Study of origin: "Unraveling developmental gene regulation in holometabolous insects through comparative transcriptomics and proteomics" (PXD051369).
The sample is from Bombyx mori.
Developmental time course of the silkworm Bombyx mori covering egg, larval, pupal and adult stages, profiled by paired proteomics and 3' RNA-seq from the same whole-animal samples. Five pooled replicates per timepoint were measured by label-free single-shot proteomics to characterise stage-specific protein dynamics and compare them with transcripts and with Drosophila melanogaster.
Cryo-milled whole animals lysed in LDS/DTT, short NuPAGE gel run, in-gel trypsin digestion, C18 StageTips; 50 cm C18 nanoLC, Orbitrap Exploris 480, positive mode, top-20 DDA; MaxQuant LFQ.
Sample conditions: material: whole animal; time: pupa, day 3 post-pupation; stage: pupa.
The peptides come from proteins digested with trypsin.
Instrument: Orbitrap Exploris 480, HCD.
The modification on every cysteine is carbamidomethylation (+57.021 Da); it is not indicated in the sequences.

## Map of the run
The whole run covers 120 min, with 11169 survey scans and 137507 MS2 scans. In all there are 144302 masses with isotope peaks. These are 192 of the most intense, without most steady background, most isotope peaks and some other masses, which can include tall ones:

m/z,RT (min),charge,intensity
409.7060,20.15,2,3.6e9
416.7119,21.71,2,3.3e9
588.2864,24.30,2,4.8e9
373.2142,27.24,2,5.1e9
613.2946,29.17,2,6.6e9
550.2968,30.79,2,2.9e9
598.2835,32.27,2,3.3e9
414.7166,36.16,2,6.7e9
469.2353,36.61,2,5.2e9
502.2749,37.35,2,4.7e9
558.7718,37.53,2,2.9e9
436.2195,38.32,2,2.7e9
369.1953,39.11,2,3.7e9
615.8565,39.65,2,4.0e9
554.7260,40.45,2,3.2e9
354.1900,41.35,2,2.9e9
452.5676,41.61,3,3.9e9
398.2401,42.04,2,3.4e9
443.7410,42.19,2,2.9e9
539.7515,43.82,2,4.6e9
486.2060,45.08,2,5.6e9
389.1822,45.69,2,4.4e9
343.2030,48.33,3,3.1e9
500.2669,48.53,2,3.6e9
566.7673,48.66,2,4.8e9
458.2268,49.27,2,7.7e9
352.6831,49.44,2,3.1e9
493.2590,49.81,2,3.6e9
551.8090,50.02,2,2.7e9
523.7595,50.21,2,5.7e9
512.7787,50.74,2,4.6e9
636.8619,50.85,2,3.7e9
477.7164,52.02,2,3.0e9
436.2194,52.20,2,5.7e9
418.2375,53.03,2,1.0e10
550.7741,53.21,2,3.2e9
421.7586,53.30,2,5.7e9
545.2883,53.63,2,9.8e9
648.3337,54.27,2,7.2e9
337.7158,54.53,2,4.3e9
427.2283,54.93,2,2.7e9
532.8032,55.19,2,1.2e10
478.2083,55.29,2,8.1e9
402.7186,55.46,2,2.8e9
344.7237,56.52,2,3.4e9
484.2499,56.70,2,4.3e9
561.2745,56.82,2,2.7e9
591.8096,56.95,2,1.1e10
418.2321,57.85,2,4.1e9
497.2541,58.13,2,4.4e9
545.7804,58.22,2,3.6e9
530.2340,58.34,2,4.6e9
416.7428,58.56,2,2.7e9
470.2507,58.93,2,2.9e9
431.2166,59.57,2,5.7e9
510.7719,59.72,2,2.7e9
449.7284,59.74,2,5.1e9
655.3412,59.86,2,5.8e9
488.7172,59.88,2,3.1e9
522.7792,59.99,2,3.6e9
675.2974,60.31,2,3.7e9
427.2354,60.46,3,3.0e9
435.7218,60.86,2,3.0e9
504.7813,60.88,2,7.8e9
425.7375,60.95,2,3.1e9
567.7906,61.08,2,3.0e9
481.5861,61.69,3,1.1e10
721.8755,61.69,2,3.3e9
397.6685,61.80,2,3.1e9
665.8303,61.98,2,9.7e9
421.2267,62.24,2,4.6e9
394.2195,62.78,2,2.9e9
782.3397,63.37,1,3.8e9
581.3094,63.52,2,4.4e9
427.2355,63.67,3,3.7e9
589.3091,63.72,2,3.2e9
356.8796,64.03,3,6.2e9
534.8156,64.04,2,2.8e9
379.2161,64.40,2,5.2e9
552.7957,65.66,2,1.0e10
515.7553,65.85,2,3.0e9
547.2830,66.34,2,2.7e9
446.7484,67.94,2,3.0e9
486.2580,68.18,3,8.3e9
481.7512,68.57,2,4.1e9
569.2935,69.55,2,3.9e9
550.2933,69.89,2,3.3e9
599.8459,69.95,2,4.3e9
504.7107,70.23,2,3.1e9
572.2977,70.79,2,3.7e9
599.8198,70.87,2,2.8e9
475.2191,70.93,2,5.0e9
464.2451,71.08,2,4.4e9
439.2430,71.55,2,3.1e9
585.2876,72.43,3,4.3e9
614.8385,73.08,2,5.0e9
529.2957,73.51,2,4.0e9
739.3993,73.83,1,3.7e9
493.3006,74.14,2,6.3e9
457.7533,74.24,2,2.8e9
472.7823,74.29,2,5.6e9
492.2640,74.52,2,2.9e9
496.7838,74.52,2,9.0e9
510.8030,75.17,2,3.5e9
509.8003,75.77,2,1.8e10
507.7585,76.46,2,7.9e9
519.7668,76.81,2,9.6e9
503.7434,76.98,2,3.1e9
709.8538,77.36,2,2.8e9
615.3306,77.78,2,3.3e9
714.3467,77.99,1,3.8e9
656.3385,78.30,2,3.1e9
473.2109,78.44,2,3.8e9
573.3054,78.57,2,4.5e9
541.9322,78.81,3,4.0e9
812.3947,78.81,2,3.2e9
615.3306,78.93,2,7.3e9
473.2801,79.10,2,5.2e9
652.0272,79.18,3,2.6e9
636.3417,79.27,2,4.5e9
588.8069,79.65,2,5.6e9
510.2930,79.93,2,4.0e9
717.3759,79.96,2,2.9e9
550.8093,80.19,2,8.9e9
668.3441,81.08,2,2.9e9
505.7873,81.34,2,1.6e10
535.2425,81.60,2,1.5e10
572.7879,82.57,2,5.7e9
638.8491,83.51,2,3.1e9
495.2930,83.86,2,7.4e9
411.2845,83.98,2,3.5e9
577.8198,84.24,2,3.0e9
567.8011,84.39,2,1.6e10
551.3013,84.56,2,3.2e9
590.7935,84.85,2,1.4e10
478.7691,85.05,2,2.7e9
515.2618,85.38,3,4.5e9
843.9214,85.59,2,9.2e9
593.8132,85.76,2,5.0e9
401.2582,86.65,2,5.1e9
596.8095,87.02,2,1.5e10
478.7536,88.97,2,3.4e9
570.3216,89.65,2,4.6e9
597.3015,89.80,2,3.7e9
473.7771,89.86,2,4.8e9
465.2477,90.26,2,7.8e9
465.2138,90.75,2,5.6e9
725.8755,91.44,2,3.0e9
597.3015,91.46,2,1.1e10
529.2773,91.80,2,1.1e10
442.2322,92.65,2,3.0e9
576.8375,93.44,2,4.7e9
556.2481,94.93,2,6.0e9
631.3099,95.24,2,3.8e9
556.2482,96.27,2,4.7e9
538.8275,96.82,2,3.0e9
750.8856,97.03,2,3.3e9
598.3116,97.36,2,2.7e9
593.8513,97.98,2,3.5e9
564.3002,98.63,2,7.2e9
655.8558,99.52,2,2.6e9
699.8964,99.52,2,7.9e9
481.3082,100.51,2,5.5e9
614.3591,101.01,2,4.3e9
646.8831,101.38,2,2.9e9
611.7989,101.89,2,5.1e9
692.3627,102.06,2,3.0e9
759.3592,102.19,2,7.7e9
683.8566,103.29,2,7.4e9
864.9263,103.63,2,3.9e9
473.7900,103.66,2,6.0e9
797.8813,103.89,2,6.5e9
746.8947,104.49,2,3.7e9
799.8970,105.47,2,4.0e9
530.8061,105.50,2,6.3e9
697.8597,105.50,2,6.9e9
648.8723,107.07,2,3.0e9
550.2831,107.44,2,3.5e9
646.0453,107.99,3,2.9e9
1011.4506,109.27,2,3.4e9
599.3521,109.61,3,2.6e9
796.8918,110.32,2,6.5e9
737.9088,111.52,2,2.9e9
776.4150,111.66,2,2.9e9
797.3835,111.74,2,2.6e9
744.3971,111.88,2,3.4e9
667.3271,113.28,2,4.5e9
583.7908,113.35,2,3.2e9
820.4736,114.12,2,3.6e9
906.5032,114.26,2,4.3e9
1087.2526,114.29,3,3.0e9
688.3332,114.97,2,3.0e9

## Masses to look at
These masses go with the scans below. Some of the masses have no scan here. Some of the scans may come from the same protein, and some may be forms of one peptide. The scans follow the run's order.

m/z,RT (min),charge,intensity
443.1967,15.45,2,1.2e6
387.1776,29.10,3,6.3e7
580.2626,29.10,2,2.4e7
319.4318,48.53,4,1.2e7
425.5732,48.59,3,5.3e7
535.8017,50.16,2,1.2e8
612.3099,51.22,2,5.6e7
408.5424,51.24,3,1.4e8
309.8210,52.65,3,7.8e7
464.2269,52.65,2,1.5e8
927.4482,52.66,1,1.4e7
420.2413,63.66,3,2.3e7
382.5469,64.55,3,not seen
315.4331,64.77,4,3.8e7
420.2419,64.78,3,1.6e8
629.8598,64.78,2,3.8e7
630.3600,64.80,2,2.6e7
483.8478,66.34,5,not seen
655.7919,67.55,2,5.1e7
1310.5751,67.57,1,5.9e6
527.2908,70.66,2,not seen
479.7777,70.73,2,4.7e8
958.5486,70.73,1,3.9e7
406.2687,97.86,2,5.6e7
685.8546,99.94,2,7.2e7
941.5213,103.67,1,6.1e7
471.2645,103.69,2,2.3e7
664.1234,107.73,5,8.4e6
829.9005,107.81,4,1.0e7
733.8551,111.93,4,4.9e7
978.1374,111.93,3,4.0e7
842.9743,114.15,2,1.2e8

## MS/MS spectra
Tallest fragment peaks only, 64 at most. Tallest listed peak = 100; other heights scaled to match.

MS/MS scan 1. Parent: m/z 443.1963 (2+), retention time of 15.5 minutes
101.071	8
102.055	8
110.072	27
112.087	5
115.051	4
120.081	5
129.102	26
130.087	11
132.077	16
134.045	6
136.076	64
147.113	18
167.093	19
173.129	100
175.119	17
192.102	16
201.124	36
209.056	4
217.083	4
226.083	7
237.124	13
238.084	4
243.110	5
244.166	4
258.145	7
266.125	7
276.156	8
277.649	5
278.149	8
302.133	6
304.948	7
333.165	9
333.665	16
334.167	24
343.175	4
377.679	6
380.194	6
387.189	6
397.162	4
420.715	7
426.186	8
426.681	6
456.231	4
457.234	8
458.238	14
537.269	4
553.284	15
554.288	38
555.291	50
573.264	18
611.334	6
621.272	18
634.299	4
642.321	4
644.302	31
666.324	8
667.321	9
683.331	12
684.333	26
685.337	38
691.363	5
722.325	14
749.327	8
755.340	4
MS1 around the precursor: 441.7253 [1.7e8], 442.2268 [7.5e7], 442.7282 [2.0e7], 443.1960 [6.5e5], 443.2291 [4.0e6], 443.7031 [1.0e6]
First choice: YTSEEEK - 95%
Interpreted peaks: 102.055 imm(E) | 129.102 y1-H2O | 130.087 y1-NH3 | 136.076 imm(Y) | 147.113 y1 | 237.124 a2 | 258.145 y2-H2O | 276.156 y2 | 302.133 y5-H2O²⁺ | 387.189 y3-H2O | 621.272 y5 | 722.325 y6

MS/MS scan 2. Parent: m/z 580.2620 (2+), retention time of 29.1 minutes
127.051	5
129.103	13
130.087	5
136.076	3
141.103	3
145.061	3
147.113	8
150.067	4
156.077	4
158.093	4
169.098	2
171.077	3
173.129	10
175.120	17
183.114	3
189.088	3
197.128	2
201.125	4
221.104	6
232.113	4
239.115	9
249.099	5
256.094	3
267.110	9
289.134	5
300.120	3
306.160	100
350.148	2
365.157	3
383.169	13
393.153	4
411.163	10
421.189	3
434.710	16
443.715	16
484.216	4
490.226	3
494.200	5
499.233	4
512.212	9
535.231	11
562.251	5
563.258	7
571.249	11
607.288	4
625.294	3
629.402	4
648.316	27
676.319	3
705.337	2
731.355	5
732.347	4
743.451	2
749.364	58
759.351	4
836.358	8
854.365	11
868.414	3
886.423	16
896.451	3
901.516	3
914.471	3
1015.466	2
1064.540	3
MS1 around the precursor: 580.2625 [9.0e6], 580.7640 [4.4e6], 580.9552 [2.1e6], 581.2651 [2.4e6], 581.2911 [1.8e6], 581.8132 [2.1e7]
First choice: GSEHTLNDMR - 99%
Interpreted peaks: 127.051 b2-H2O | 145.061 b2 | 158.093 y1-NH3 | 175.120 y1 | 221.104 int HT-H2O | 239.115 int HT | 249.099 int EH-H2O | 256.094 b3-H2O | 267.110 int EH | 289.134 y2-NH3 | 306.160 y2 | 383.169 a4 | 393.153 b4-H2O | 411.163 b4 | 421.189 y3 | 434.710 y7-H2O²⁺ | 443.715 y7²⁺ | 484.216 a5 | 494.200 b5-H2O | 499.233 y8-H2O²⁺ | 512.212 b5 | 535.231 y4 | 607.288 b6-H2O | 625.294 b6 | 648.316 y5 | 731.355 y6-H2O | 749.364 y6 | 836.358 b8-H2O | 854.365 b8 | 868.414 y7-H2O | 886.423 y7 | 1015.466 y8

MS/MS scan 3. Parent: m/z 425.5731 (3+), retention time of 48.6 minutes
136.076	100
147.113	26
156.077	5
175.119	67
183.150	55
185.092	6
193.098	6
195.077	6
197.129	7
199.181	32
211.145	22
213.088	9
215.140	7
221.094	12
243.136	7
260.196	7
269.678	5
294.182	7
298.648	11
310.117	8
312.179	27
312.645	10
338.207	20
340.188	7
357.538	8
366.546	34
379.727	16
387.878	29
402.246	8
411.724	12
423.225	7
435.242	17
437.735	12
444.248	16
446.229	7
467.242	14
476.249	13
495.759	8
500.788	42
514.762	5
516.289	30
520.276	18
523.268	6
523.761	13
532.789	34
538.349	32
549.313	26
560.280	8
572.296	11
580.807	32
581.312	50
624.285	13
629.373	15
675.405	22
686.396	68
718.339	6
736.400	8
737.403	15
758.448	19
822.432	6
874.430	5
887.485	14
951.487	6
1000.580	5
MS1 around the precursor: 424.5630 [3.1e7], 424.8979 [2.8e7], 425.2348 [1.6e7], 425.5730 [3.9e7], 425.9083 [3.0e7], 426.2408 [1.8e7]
First choice: LPLEM[Oxidation]HIIHR - 99%
Interpreted peaks: 175.119 y1 | 183.150 a2 | 211.145 b2 | 269.678 y4²⁺ | 312.179 y2 | 338.207 y5²⁺ | 340.188 int PLE | 379.727 y6-CH4SO²⁺ | 387.878 y9³⁺ | 411.724 y6²⁺ | 444.248 y7-CH4SO²⁺ | 467.242 y7-H2O²⁺ | 476.249 y7²⁺ | 500.788 y8-CH4SO²⁺ | 532.789 y8²⁺ | 538.349 y4 | 549.313 y9-CH4SO²⁺ | 581.312 y9²⁺ | 624.285 int PLEM[Oxidation]H | 675.405 y5 | 758.448 y6-CH4SO | 822.432 y6 | 887.485 y7-CH4SO | 951.487 y7

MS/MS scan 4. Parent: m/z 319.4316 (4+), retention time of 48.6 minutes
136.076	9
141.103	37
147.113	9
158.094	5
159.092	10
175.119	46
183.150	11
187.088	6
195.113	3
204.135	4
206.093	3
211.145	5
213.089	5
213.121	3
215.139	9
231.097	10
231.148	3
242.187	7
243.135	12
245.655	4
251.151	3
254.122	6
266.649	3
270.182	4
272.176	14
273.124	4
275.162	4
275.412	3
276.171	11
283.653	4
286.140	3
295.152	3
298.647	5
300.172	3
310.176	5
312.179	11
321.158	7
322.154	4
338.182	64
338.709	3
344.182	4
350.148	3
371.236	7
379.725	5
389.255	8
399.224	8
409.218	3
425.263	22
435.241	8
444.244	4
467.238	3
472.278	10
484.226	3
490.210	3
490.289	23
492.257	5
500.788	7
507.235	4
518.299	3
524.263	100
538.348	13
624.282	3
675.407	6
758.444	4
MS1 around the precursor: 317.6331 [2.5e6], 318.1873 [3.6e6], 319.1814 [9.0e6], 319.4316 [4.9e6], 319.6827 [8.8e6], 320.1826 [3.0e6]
Same neutral mass as scan 3, at another charge and at about the same time. Shared peaks include that scan's b2, y1, y2, y4 and y5.
First choice: LPLEM[Oxidation]HIIHR - 99%
Interpreted peaks: 158.094 y1-NH3 | 175.119 y1 | 183.150 a2 | 211.145 b2 | 295.152 y2-NH3 | 312.179 y2 | 425.263 y3 | 467.238 y7-H2O²⁺ | 538.348 y4 | 675.407 y5 | 758.444 y6-CH4SO

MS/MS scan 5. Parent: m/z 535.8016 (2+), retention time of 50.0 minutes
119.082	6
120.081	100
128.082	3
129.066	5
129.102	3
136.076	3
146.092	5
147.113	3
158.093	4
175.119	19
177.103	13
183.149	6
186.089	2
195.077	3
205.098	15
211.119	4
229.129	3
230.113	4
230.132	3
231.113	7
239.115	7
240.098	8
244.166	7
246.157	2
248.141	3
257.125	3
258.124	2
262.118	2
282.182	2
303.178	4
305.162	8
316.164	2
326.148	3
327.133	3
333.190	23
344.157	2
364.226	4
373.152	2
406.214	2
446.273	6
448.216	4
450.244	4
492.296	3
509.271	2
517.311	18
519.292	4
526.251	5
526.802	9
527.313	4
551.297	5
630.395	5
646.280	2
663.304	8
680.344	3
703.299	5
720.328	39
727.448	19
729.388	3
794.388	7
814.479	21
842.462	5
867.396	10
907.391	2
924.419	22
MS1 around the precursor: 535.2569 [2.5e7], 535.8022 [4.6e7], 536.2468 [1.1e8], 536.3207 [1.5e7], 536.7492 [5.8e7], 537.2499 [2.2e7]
First choice: QQSPIAISAR - 99%
Interpreted peaks: 158.093 y1-NH3 | 175.119 y1 | 229.129 a2 | 239.115 b2-H2O | 240.098 b2-NH3 | 246.157 y2 | 257.125 b2 | 282.182 int PIA | 316.164 a3 | 326.148 b3-H2O | 327.133 b3-NH3 | 333.190 y3 | 344.157 b3 | 364.226 y7²⁺ | 446.273 y4 | 517.311 y5 | 526.802 parent-H2O²⁺ | 630.395 y6 | 727.448 y7 | 814.479 y8
Probably mixed in: FGFGQSDGTR/2 at m/z 536.25, with 205.098 b2 | 448.216 y4 | 663.304 y6 | 720.328 y7 | 867.396 y8 | 924.419 y9

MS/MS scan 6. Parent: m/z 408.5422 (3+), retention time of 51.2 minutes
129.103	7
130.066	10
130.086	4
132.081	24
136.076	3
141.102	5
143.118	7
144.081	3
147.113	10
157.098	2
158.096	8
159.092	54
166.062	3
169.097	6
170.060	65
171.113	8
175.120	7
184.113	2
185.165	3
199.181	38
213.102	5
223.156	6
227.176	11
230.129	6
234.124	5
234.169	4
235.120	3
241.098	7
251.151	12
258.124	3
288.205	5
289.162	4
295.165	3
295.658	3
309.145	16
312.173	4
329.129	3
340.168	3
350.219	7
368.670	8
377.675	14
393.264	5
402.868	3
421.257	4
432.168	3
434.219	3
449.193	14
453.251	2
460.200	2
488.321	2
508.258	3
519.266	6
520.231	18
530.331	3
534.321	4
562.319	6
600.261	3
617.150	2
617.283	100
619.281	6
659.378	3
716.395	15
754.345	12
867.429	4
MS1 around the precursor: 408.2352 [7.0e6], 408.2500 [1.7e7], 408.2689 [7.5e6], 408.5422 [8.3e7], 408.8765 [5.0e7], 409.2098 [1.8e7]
First choice: WAVLHPACGGR - 99%
Interpreted peaks: 141.102 int PA-CO | 143.118 int AV-CO | 159.092 imm(W) | 169.097 int PA | 171.113 int AV | 175.120 y1 | 223.156 int LH-CO | 230.129 a2 | 235.120 int HP | 251.151 int LH | 258.124 b2 | 289.162 y3 | 295.165 b5-H2O²⁺ | 309.145 y6²⁺ | 329.129 int PAC | 350.219 int VLH | 377.675 y7²⁺ | 402.868 parent-NH3³⁺ | 421.257 int AVLH | 432.168 y4-NH3 | 434.219 y8²⁺ | 449.193 y4 | 519.266 y10²⁺ | 520.231 y5 | 600.261 y6-NH3 | 617.283 y6 | 754.345 y7 | 867.429 y8

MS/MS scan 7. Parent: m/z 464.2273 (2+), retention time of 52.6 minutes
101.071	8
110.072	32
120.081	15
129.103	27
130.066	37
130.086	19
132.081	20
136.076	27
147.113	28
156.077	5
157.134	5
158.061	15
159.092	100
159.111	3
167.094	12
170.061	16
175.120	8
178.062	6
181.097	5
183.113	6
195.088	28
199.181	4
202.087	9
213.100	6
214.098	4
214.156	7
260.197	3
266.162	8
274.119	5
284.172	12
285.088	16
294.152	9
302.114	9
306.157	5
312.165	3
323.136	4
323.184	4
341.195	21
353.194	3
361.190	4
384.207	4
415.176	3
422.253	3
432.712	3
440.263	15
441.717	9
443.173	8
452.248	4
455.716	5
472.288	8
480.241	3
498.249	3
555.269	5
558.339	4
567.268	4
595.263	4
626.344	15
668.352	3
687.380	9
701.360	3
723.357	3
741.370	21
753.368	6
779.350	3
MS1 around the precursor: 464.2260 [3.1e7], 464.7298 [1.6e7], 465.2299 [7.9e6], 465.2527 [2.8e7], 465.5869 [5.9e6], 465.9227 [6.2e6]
First choice: WDWVGHK - 99%
Interpreted peaks: 110.072 imm(H) | 129.103 y1-H2O | 130.086 y1-NH3 | 147.113 y1 | 159.092 imm(W) | 167.094 int GH-CO | 195.088 int GH | 266.162 y2-H2O | 274.119 a2 | 284.172 y2 | 302.114 b2 | 323.184 y3-H2O | 341.195 y3 | 422.253 y4-H2O | 440.263 y4 | 455.716 parent-NH3²⁺ | 626.344 y5 | 723.357 y6-H2O | 741.370 y6

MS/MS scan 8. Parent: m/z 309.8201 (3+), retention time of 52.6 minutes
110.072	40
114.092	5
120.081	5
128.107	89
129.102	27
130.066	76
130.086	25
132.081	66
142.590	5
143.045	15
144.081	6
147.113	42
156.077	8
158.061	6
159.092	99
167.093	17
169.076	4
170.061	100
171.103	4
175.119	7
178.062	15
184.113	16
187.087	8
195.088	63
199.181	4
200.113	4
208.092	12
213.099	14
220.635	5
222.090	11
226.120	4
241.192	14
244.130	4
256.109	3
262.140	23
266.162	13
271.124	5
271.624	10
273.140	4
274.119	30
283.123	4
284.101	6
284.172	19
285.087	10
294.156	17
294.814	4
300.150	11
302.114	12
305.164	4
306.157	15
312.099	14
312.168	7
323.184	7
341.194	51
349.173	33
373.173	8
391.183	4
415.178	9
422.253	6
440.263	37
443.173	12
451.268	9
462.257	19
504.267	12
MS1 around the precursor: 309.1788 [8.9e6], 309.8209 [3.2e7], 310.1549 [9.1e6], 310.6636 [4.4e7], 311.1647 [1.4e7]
Same neutral mass as scan 7, in a different charge state and at about the same time. The peaks in common include that scan's b2, y1, y2, y3 and y4.
First choice: WDWVGHK - 99%
Interpreted peaks: 110.072 imm(H) | 129.102 y1-H2O | 130.086 y1-NH3 | 142.590 y2²⁺ | 147.113 y1 | 159.092 imm(W) | 171.103 y3²⁺ | 220.635 y4²⁺ | 266.162 y2-H2O | 274.119 a2 | 284.101 b2-H2O | 284.172 y2 | 294.156 int VGH | 302.114 b2 | 305.164 y5-NH3²⁺ | 323.184 y3-H2O | 341.194 y3 | 422.253 y4-H2O | 440.263 y4

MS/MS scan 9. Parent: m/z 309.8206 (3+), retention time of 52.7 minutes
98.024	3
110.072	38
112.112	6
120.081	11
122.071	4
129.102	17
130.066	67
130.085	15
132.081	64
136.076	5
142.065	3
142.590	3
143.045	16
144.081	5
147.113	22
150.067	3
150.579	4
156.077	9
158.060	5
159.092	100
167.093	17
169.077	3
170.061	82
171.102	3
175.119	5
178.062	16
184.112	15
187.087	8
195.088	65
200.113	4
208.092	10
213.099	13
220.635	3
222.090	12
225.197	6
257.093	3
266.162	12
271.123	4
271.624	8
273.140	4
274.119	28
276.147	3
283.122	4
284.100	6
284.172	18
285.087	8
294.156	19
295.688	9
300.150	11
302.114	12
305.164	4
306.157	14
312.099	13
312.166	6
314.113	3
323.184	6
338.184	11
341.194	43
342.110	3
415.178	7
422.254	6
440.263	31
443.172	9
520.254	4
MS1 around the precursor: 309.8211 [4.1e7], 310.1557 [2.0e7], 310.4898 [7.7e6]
Same neutral mass as scan 7, at another charge and at about the same time. Recurring here: scan 7's b2, y1, y2, y3 and y4.
First choice: WDWVGHK - 99%
Interpreted peaks: 110.072 imm(H) | 129.102 y1-H2O | 130.085 y1-NH3 | 142.590 y2²⁺ | 147.113 y1 | 159.092 imm(W) | 171.102 y3²⁺ | 220.635 y4²⁺ | 266.162 y2-H2O | 274.119 a2 | 284.100 b2-H2O | 284.172 y2 | 294.156 int VGH | 302.114 b2 | 305.164 y5-NH3²⁺ | 323.184 y3-H2O | 341.194 y3 | 422.254 y4-H2O | 440.263 y4

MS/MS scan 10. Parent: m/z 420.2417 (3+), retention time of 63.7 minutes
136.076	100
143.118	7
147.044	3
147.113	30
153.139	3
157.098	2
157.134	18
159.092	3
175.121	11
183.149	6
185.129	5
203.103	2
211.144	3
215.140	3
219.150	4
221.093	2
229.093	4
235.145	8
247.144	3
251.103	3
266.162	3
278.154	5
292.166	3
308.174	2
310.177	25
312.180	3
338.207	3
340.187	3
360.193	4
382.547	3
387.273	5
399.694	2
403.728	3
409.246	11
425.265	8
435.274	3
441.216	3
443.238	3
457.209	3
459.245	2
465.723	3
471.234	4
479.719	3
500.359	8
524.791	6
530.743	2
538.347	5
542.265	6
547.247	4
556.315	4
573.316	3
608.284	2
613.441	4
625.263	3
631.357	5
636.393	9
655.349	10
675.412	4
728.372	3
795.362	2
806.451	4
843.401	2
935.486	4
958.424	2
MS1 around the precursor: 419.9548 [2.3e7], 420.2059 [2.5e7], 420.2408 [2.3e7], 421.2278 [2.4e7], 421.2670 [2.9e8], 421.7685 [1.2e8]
Compared with scan 4, this peptide measures about 15.99 Da lighter. Shared peaks include scan 4's b2, y1, y2, y3, y4 and y5.
First choice: LPLEMHIIHR - 99%
Interpreted peaks: 175.121 y1 | 183.149 a2 | 211.144 b2 | 312.180 y2 | 338.207 y5²⁺ | 382.547 y9³⁺ | 403.728 y6²⁺ | 425.265 y3 | 459.245 y7-H2O²⁺ | 524.791 y8²⁺ | 538.347 y4 | 573.316 y9²⁺ | 675.412 y5 | 806.451 y6 | 935.486 y7

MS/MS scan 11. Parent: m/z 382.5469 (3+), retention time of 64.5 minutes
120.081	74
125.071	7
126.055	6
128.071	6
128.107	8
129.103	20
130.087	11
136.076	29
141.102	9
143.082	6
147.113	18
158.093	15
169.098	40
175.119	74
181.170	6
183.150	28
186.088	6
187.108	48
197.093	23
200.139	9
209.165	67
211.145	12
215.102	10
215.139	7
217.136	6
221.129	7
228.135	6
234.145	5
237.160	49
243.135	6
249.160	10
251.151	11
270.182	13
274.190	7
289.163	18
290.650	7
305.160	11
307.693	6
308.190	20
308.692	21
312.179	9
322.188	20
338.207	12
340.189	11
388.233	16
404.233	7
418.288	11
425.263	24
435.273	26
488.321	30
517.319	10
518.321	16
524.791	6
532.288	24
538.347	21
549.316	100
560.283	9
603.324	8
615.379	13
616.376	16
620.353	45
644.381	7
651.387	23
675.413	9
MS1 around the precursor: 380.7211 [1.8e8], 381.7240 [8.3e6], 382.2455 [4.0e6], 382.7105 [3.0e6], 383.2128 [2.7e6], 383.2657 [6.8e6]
Against scan 10, this peptide measures about 113.08 Da lighter. The peaks in common include scan 10's y1, y2, y3, y4, y5, y5²⁺ and y8²⁺.
First choice: PLEMHIIHR - 99%
Interpreted peaks: 158.093 y1-NH3 | 175.119 y1 | 183.150 a2 | 211.145 b2 | 312.179 y2 | 338.207 y5²⁺ | 340.189 b3 | 425.263 y3 | 524.791 y8²⁺ | 538.347 y4 | 675.413 y5

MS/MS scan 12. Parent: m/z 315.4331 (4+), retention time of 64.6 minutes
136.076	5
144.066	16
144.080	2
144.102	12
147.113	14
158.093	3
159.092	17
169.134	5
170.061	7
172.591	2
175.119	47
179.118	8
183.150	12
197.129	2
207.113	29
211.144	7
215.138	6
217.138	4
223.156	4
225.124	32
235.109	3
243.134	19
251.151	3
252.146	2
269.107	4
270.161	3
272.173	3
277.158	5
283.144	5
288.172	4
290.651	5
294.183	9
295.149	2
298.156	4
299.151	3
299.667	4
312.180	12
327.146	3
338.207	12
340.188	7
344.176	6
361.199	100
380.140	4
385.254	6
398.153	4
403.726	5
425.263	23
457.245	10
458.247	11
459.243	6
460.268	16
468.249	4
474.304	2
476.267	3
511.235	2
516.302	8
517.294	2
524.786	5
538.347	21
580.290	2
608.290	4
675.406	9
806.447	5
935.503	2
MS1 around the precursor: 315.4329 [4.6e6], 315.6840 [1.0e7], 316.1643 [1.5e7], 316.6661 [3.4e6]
The same neutral mass as scan 10, in a different charge state. Recurring here: that scan's y2, y3, y4, y5, y5²⁺, y6, y6²⁺ and y8²⁺.
First choice: LPLEMHIIHR - 99%
Interpreted peaks: 158.093 y1-NH3 | 175.119 y1 | 183.150 a2 | 211.144 b2 | 295.149 y2-NH3 | 312.180 y2 | 338.207 y5²⁺ | 340.188 int PLE | 380.140 int EMH-H2O | 398.153 int EMH | 403.726 y6²⁺ | 425.263 y3 | 459.243 y7-H2O²⁺ | 468.249 y7²⁺ | 511.235 int LEMH | 524.786 y8²⁺ | 538.347 y4 | 608.290 int PLEMH | 675.406 y5 | 806.447 y6

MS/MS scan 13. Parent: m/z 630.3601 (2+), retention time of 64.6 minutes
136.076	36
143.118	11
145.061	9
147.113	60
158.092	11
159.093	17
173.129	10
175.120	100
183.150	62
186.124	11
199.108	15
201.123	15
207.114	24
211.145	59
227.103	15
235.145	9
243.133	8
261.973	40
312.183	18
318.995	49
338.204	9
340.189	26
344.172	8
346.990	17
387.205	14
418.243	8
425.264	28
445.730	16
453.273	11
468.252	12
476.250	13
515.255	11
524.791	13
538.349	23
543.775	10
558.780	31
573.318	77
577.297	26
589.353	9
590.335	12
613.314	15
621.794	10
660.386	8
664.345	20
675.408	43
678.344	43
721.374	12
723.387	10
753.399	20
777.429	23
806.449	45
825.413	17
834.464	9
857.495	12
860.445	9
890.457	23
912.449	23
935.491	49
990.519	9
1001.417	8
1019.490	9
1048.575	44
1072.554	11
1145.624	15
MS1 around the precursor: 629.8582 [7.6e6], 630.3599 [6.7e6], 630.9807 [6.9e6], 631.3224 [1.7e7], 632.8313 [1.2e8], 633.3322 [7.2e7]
First choice: LPLEMHIIHR as its M+1 isotope - 99%
Interpreted peaks: 158.092 y1-NH3 | 175.120 y1 | 183.150 a2 | 211.145 b2 | 243.133 int LE | 312.183 y2 | 338.204 y5²⁺ | 340.189 int PLE | 425.264 y3 | 453.273 b4 | 468.252 y7²⁺ | 524.791 y8²⁺ | 538.349 y4 | 573.318 y9²⁺ | 675.408 y5 | 721.374 b6 | 806.449 y6 | 834.464 b7 | 935.491 y7 | 1048.575 y8 | 1145.624 y9

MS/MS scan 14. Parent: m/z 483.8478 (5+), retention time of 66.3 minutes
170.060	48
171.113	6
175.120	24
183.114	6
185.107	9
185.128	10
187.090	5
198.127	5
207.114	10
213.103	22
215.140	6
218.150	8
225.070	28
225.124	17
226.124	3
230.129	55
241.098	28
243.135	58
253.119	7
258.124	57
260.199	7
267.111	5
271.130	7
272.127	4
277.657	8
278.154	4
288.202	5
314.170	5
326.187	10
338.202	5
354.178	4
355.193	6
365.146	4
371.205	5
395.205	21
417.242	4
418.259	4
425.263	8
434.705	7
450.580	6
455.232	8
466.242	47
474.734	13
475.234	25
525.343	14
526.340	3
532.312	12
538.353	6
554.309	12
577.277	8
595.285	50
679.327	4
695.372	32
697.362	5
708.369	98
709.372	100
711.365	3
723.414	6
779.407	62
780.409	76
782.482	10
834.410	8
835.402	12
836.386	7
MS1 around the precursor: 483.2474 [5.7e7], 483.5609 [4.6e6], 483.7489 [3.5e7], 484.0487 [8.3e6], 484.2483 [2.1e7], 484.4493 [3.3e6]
First choice: no confident match
Seems to contain ions of: WALEAGYR/2 at m/z 483.25, with 175.120 y1 | 258.124 b2 | 371.205 b3 | 395.205 y3 | 466.242 y4 | 595.285 y5 | 708.369 y6 | 779.407 y7

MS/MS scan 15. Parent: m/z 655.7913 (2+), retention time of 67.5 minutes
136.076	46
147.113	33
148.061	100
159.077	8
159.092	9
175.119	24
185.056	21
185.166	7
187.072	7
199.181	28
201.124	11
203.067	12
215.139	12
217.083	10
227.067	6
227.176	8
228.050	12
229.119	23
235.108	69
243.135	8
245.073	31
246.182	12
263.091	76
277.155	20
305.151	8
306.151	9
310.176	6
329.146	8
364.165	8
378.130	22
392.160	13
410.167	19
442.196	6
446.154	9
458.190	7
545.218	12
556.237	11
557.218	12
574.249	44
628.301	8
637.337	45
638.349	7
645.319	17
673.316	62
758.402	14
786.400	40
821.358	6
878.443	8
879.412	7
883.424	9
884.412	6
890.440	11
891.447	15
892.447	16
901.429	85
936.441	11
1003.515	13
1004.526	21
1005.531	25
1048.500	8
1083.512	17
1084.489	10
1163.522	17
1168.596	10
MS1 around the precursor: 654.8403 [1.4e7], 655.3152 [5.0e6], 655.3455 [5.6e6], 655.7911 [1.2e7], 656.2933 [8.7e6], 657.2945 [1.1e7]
First choice: KSENDVIDFDE - 99%
Interpreted peaks: 148.061 y1 | 263.091 y2 | 329.146 int NDV | 378.130 int DFD | 442.196 b4-NH3 | 446.154 int SEND | 458.190 int ENDV | 556.237 b5-H2O | 557.218 b5-NH3 | 574.249 b5 | 645.319 a6 | 673.316 b6 | 758.402 a7 | 786.400 b7 | 883.424 b8-H2O | 884.412 b8-NH3 | 901.429 b8 | 1048.500 b9 | 1163.522 b10

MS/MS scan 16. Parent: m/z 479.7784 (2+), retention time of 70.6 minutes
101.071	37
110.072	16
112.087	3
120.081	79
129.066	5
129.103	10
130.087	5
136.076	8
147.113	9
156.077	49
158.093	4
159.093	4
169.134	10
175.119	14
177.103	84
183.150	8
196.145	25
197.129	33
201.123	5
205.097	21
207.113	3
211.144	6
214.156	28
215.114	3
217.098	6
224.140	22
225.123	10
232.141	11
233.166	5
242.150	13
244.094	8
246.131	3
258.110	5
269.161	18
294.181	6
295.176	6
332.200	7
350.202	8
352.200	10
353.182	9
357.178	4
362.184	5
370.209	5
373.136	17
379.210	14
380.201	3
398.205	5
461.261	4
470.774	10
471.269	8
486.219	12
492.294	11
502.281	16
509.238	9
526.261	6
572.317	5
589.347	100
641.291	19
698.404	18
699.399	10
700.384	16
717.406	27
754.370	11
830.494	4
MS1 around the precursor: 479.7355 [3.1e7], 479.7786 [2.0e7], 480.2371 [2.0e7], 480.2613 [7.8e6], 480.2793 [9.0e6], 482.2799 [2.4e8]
First choice: QLQPLFGR - 99%
Interpreted peaks: 101.071 a1 | 112.087 imm(R-NH3) | 120.081 imm(F) | 158.093 y1-NH3 | 175.119 y1 | 177.103 int FG-CO | 183.150 int PL-CO | 205.097 int FG | 211.144 int PL | 214.156 a2 | 215.114 y2-NH3 | 224.140 b2-H2O | 225.123 b2-NH3 | 232.141 y2 | 242.150 b2 | 295.176 y5²⁺ | 352.200 b3-H2O | 353.182 b3-NH3 | 362.184 y3-NH3 | 370.209 b3 | 379.210 y3 | 470.774 parent-H2O²⁺ | 471.269 parent-NH3²⁺ | 492.294 y4 | 572.317 y5-NH3 | 589.347 y5 | 700.384 y6-NH3 | 717.406 y6 | 830.494 y7

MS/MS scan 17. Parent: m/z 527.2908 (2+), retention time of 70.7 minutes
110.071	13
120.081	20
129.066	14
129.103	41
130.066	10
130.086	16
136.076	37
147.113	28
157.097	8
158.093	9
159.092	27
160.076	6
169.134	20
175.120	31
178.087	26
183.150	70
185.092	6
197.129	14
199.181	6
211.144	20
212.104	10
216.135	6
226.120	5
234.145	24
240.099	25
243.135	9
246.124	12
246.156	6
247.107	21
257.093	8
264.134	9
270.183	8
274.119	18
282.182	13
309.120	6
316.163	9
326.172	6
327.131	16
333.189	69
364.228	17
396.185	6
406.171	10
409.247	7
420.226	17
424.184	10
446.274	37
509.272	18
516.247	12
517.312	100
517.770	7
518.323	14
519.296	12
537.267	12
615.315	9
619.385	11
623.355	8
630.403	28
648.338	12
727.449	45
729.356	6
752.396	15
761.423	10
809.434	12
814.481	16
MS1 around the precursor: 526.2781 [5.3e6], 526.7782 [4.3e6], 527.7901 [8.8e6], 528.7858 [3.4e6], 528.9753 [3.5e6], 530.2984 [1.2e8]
Against scan 5, this peptide measures about 17.02 Da lighter. The peaks in common include scan 5's y1, y2, y3, y4, y5, y7, y7²⁺ and y8. Shifted by that mass: scan 5's b2 to 240.099, b3 to 327.131.
First choice: [Gln->pyro-Glu]-QQSPIAISAR - 99%
Interpreted peaks: 158.093 y1-NH3 | 175.120 y1 | 212.104 a2 | 240.099 b2 | 246.156 y2 | 282.182 int PIA | 309.120 b3-H2O | 316.163 y3-NH3 | 327.131 b3 | 333.189 y3 | 364.228 y7²⁺ | 406.171 b4-H2O | 424.184 b4 | 446.274 y4 | 509.272 a5 | 517.312 y5 | 537.267 b5 | 727.449 y7 | 814.481 y8

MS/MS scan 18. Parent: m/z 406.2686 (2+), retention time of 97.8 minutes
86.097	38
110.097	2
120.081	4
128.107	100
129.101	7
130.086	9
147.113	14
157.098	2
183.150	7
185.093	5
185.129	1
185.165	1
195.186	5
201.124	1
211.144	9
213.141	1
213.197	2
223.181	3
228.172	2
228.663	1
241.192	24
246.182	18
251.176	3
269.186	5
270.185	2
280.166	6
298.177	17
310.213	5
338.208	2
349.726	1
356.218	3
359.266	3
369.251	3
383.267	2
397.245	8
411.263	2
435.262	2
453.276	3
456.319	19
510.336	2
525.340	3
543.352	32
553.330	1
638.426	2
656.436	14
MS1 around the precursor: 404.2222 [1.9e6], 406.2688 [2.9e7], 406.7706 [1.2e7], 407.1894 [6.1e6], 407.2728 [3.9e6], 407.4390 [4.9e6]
First choice: [Acetyl]-LLSPIVK - 85%
Interpreted peaks: 86.097 imm(L/I) | 128.107 a1 | 129.101 y1-H2O | 130.086 y1-NH3 | 147.113 y1 | 157.098 int SP-CO | 183.150 int PI-CO | 185.093 int SP | 201.124 int LS | 211.144 int PI | 228.172 y2-H2O | 228.663 y4²⁺ | 241.192 a2 | 246.182 y2 | 251.176 b2-H2O | 269.186 b2 | 280.166 int LSP-H2O | 298.177 int LSP | 310.213 int PIV | 338.208 b3-H2O | 356.218 b3 | 359.266 y3 | 397.245 int SPIV | 411.263 int LSPI | 435.262 b4-H2O | 453.276 b4 | 456.319 y4 | 525.340 y5-H2O | 543.352 y5 | 638.426 y6-H2O | 656.436 y6

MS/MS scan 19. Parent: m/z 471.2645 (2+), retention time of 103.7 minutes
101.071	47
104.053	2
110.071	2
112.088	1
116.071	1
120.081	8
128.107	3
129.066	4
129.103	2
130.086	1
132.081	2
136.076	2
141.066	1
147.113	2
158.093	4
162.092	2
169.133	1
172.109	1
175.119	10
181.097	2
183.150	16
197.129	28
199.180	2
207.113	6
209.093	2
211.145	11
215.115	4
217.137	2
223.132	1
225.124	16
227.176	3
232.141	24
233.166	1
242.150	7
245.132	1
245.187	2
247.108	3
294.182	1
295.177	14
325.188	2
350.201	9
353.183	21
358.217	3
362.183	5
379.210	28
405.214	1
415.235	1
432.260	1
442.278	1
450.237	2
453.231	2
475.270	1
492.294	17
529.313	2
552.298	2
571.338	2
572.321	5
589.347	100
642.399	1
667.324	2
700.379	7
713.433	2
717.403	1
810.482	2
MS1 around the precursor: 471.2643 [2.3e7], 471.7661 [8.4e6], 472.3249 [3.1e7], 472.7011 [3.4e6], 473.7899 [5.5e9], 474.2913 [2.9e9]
Against scan 16, the neutral mass is about 17.03 Da lighter. The peaks in common include scan 16's y1, y2, y3, y4, y5, y5²⁺ and y6. Shifted by that mass: scan 16's b2 to 225.124, b3 to 353.183.
First choice: [Gln->pyro-Glu]-QLQPLFGR - 99%
Interpreted peaks: 101.071 imm(Q) | 112.088 imm(R-NH3) | 120.081 imm(F) | 158.093 y1-NH3 | 175.119 y1 | 183.150 int PL-CO | 197.129 a2 | 207.113 b2-H2O | 211.145 int PL | 215.115 y2-NH3 | 225.124 b2 | 232.141 y2 | 242.150 int LQ | 295.177 y5²⁺ | 325.188 a3 | 353.183 b3 | 362.183 y3-NH3 | 379.210 y3 | 415.235 int PLFG | 450.237 b4 | 475.270 y4-NH3 | 492.294 y4 | 572.321 y5-NH3 | 589.347 y5 | 700.379 y6-NH3 | 717.403 y6

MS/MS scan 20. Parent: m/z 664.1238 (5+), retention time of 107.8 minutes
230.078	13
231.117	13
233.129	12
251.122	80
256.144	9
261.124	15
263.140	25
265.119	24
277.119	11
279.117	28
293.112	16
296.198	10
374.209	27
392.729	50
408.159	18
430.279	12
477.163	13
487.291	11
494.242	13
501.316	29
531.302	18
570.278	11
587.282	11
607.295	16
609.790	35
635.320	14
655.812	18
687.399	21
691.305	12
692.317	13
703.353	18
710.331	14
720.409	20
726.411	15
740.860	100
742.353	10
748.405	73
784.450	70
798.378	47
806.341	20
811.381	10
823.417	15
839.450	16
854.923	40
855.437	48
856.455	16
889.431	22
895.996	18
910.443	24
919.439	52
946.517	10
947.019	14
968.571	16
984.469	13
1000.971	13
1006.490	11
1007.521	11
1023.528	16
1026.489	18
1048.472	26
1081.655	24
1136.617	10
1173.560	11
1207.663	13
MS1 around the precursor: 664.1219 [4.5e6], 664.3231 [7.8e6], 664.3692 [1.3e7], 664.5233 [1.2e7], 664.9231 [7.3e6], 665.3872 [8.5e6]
First choice: LPYIFGGPLDNEYEIDGLHFHWGDKNNR - 99%
Interpreted peaks: 374.209 b3 | 487.291 b4 | 494.242 y12³⁺ | 531.302 y4 | 570.278 y14³⁺ | 587.282 y9²⁺ | 635.320 int PYIFGG | 655.812 y10²⁺ | 703.353 y6 | 720.409 a7 | 740.860 y12²⁺ | 748.405 b7 | 798.378 y13²⁺ | 854.923 y14²⁺ | 889.431 y7 | 910.443 y15-H2O²⁺ | 919.439 y15²⁺ | 1000.971 y16²⁺ | 1026.489 y8 | 1173.560 y9

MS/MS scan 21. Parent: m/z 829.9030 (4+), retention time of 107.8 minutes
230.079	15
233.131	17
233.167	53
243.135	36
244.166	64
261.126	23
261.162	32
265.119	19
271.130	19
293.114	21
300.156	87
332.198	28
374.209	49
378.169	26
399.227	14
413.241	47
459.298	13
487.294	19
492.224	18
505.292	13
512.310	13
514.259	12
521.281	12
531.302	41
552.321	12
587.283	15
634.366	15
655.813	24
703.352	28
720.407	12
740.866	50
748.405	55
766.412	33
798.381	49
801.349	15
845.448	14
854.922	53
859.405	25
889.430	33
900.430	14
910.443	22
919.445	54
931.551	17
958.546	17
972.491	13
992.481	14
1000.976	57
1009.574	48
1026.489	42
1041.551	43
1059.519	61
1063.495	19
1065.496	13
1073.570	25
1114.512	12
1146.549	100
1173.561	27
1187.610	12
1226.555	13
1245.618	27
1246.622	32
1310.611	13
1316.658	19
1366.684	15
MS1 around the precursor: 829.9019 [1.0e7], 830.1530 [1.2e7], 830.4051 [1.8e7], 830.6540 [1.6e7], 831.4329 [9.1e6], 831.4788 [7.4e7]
The same neutral mass as scan 20, in a different charge state and at about the same time. Recurring here: scan 20's y9, y9²⁺, y10²⁺, y12²⁺, y13²⁺, y14²⁺, y15²⁺ and y16²⁺.
First choice: LPYIFGGPLDNEYEIDGLHFHWGDKNNR - 95%
Interpreted peaks: 230.079 int DN | 233.131 int PY-CO | 233.167 int IF-CO | 243.135 int EI | 261.126 int PY | 261.162 int IF | 265.119 int EY-CO | 293.114 int EY | 374.209 b3 | 399.227 int IDGL | 459.298 a4 | 487.294 b4 | 521.281 int PYIF | 531.302 y4 | 587.283 y9²⁺ | 634.366 b5 | 655.813 y10²⁺ | 703.352 y6 | 720.407 a7 | 740.866 y12²⁺ | 748.405 b7 | 798.381 y13²⁺ | 854.922 y14²⁺ | 889.430 y7 | 910.443 y15-H2O²⁺ | 919.445 y15²⁺ | 958.546 b9 | 1000.976 y16²⁺ | 1026.489 y8 | 1065.496 y17²⁺ | 1073.570 b10 | 1173.561 y9 | 1187.610 b11 | 1310.611 y10 | 1316.658 b12

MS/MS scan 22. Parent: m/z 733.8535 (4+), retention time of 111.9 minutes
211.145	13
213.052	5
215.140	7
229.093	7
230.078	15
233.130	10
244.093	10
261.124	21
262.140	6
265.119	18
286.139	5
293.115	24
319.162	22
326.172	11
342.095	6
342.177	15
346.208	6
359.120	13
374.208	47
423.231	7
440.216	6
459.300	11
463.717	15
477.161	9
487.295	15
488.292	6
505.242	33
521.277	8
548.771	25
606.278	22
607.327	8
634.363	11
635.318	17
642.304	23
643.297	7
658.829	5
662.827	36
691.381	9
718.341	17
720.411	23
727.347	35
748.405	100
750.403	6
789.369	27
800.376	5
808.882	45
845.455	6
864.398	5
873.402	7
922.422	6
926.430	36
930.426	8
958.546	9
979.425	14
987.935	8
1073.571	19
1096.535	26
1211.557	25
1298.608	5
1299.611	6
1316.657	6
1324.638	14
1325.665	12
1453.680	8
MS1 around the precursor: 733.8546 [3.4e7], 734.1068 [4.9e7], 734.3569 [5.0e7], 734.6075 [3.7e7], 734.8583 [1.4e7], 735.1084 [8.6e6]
Compared with scan 20, this peptide measures about 384.20 Da lighter. The peaks in common include scan 20's b3, b4 and b7. Moved by the same mass, divided by the ion's charge: scan 20's y6 to 319.162 (y3 here), y7 to 505.242 (y4 here), y8 to 642.304 (y5 here), y9 to 789.369 (y6 here), y10²⁺ to 463.717 (y7²⁺ here).
First choice: LPYIFGGPLDNEYEIDGLHFHWGDK - 95%
Interpreted peaks: 211.145 b2 | 230.078 int DN | 233.130 int PY-CO | 244.093 int NE | 261.124 int PY | 262.140 y2 | 265.119 int EY-CO | 286.139 int IDG | 293.115 int EY | 319.162 y3 | 326.172 int PLD | 346.208 a3 | 359.120 int DNE | 374.208 b3 | 440.216 int PLDN | 459.300 a4 | 463.717 y7²⁺ | 487.295 b4 | 505.242 y4 | 521.277 int PYIF | 548.771 y9²⁺ | 606.278 y10²⁺ | 634.363 b5 | 635.318 int PYIFGG | 642.304 y5 | 662.827 y11²⁺ | 691.381 b6 | 718.341 y12-H2O²⁺ | 720.411 a7 | 727.347 y12²⁺ | 748.405 b7 | 789.369 y6 | 800.376 y13-NH3²⁺ | 808.882 y13²⁺ | 845.455 b8 | 864.398 y14-H2O²⁺ | 873.402 y14²⁺ | 926.430 y7 | 930.426 y15²⁺ | 958.546 b9 | 979.425 y16-NH3²⁺ | 987.935 y16²⁺ | 1073.571 b10 | 1096.535 y9 | 1211.557 y10 | 1298.608 b22-H2O²⁺ | 1316.657 b12 | 1324.638 y11 | 1453.680 y12

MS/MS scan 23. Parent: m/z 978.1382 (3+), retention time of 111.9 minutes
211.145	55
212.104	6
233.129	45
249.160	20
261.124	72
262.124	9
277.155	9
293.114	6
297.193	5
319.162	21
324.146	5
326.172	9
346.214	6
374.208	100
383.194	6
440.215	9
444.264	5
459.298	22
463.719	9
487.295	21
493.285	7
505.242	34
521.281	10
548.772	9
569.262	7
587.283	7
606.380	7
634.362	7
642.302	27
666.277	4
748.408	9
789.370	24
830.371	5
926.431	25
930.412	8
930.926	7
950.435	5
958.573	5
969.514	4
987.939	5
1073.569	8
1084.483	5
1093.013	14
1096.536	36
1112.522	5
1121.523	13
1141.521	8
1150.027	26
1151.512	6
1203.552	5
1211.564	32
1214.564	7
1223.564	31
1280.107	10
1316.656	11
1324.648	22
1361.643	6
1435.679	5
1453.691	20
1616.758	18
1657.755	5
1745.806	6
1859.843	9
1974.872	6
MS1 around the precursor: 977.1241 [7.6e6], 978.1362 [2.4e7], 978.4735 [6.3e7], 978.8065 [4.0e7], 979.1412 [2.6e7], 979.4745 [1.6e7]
The same neutral mass as scan 22, at another charge and at about the same time. The peaks in common include that scan's y7, y7²⁺, y9, y9²⁺, y10, y11, y12 and y16²⁺.
First choice: LPYIFGGPLDNEYEIDGLHFHWGDK - 99%
Interpreted peaks: 211.145 b2 | 212.104 int GGP | 233.129 int PY-CO | 249.160 int YI-CO | 261.124 int PY | 277.155 int YI | 293.114 int EY | 319.162 y3 | 324.146 int HW | 326.172 int PLD | 346.214 a3 | 374.208 b3 | 383.194 int GPLD | 440.215 int PLDN | 459.298 a4 | 463.719 y7²⁺ | 487.295 b4 | 505.242 y4 | 521.281 int PYIF | 548.772 y9²⁺ | 569.262 int PLDNE | 634.362 b5 | 642.302 y5 | 748.408 b7 | 789.370 y6 | 926.431 y7 | 987.939 y16²⁺ | 1073.569 b10 | 1093.013 y18²⁺ | 1096.536 y9 | 1112.522 y19-H2O²⁺ | 1121.523 y19²⁺ | 1141.521 y20-NH3²⁺ | 1150.027 y20²⁺ | 1211.564 y10 | 1223.564 y21²⁺ | 1280.107 y22²⁺ | 1316.656 b12 | 1324.648 y11 | 1361.643 y23²⁺ | 1435.679 y12-H2O | 1453.691 y12 | 1616.758 y13 | 1745.806 y14 | 1859.843 y15 | 1974.872 y16

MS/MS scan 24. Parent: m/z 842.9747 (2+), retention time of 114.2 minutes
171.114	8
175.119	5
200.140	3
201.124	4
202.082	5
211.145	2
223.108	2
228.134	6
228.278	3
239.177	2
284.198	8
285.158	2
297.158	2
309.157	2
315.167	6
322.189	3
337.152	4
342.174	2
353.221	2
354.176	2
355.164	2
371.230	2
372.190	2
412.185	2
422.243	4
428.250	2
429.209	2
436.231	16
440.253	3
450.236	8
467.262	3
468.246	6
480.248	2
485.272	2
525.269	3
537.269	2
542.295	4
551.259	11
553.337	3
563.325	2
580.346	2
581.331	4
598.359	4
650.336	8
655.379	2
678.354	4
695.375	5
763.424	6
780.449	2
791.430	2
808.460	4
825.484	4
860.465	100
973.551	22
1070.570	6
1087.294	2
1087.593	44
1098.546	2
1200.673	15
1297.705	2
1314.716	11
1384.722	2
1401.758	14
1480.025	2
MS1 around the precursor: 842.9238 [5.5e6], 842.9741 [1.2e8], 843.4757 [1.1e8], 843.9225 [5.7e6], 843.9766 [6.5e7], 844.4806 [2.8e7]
First choice: GLLSNLNLPLVDNFR - 99%
Interpreted peaks: 171.114 b2 | 175.119 y1 | 200.140 int NL-CO | 201.124 int LS | 202.082 int SN | 211.145 int LP | 228.134 int NL | 284.198 b3 | 297.158 int LSN-H2O | 315.167 int LSN | 322.189 y2 | 353.221 b4-H2O | 371.230 b4 | 428.250 int LLSN | 429.209 int SNLN | 436.231 y3 | 467.262 b5-H2O | 468.246 b5-NH3 | 485.272 b5 | 551.259 y4 | 580.346 b6-H2O | 581.331 b6-NH3 | 598.359 b6 | 650.336 y5 | 695.375 b7-NH3 | 808.460 b8-NH3 | 825.484 b8 | 860.465 y7 | 973.551 y8 | 1070.570 y9-NH3 | 1087.593 y9 | 1200.673 y10 | 1297.705 y11-NH3 | 1314.716 y11 | 1384.722 y12-NH3 | 1401.758 y12

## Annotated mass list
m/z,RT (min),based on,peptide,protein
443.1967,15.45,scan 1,YTSEEEK,Alpha-carbonic anhydrase domain-containing protein (A0A8R2AKQ6)
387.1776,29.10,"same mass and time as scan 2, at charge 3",GSEHTLNDMR,Alpha-carbonic anhydrase domain-containing protein (A0A8R2AKQ6)
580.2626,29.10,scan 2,GSEHTLNDMR,Alpha-carbonic anhydrase domain-containing protein (A0A8R2AKQ6)
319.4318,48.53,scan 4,LPLEM[Oxidation]HIIHR,Alpha-carbonic anhydrase domain-containing protein (A0A8R2AKQ6)
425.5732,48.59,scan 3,LPLEM[Oxidation]HIIHR,Alpha-carbonic anhydrase domain-containing protein (A0A8R2AKQ6)
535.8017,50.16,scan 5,QQSPIAISAR,Alpha-carbonic anhydrase domain-containing protein (A0A8R2AKQ6)
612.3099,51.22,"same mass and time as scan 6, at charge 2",WAVLHPACGGR,Alpha-carbonic anhydrase domain-containing protein (A0A8R2AKQ6)
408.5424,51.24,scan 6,WAVLHPACGGR,Alpha-carbonic anhydrase domain-containing protein (A0A8R2AKQ6)
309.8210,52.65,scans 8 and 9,WDWVGHK,Alpha-carbonic anhydrase domain-containing protein (A0A8R2AKQ6)
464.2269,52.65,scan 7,WDWVGHK,Alpha-carbonic anhydrase domain-containing protein (A0A8R2AKQ6)
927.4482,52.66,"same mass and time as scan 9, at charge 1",WDWVGHK,Alpha-carbonic anhydrase domain-containing protein (A0A8R2AKQ6)
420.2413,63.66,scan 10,LPLEMHIIHR,Alpha-carbonic anhydrase domain-containing protein (A0A8R2AKQ6)
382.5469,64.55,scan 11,PLEMHIIHR,Alpha-carbonic anhydrase domain-containing protein (A0A8R2AKQ6)
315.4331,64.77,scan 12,LPLEMHIIHR,Alpha-carbonic anhydrase domain-containing protein (A0A8R2AKQ6)
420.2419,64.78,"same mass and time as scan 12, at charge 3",LPLEMHIIHR,Alpha-carbonic anhydrase domain-containing protein (A0A8R2AKQ6)
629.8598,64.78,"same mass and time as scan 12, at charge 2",LPLEMHIIHR,Alpha-carbonic anhydrase domain-containing protein (A0A8R2AKQ6)
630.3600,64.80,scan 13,LPLEMHIIHR as its M+1 isotope,Alpha-carbonic anhydrase domain-containing protein (A0A8R2AKQ6)
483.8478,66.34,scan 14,unassigned,-
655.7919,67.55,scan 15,KSENDVIDFDE,Alpha-carbonic anhydrase domain-containing protein (A0A8R2AKQ6)
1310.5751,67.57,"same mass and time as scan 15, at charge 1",KSENDVIDFDE,Alpha-carbonic anhydrase domain-containing protein (A0A8R2AKQ6)
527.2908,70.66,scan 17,[Gln->pyro-Glu]-QQSPIAISAR,Alpha-carbonic anhydrase domain-containing protein (A0A8R2AKQ6)
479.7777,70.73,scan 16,QLQPLFGR,Alpha-carbonic anhydrase domain-containing protein (A0A8R2AKQ6)
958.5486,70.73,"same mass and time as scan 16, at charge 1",QLQPLFGR,Alpha-carbonic anhydrase domain-containing protein (A0A8R2AKQ6)
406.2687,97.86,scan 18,[Acetyl]-LLSPIVK,Alpha-carbonic anhydrase domain-containing protein (A0A8R2AKQ6)
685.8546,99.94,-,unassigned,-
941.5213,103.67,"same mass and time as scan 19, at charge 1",[Gln->pyro-Glu]-QLQPLFGR,Alpha-carbonic anhydrase domain-containing protein (A0A8R2AKQ6)
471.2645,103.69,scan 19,[Gln->pyro-Glu]-QLQPLFGR,Alpha-carbonic anhydrase domain-containing protein (A0A8R2AKQ6)
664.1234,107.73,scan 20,LPYIFGGPLDNEYEIDGLHFHWGDKNNR,Alpha-carbonic anhydrase domain-containing protein (A0A8R2AKQ6)
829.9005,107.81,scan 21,LPYIFGGPLDNEYEIDGLHFHWGDKNNR,Alpha-carbonic anhydrase domain-containing protein (A0A8R2AKQ6)
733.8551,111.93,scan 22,LPYIFGGPLDNEYEIDGLHFHWGDK,Alpha-carbonic anhydrase domain-containing protein (A0A8R2AKQ6)
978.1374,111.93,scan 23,LPYIFGGPLDNEYEIDGLHFHWGDK,Alpha-carbonic anhydrase domain-containing protein (A0A8R2AKQ6)
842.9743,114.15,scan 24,GLLSNLNLPLVDNFR,Alpha-carbonic anhydrase domain-containing protein (A0A8R2AKQ6)

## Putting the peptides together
- Scans 1, 2, 3, 4, 5, 6, 7, 8, 9, 10, 11, 12, 13, 15, 16, 17, 18, 19, 20, 21, 22, 23 and 24: 13 peptides of Alpha-carbonic anhydrase domain-containing protein (101738069, A0A8R2AKQ6). These scans cover residues 33-53, 92-98, 103-150, 183-189, 258-280 and 303-320 of its 320 residues.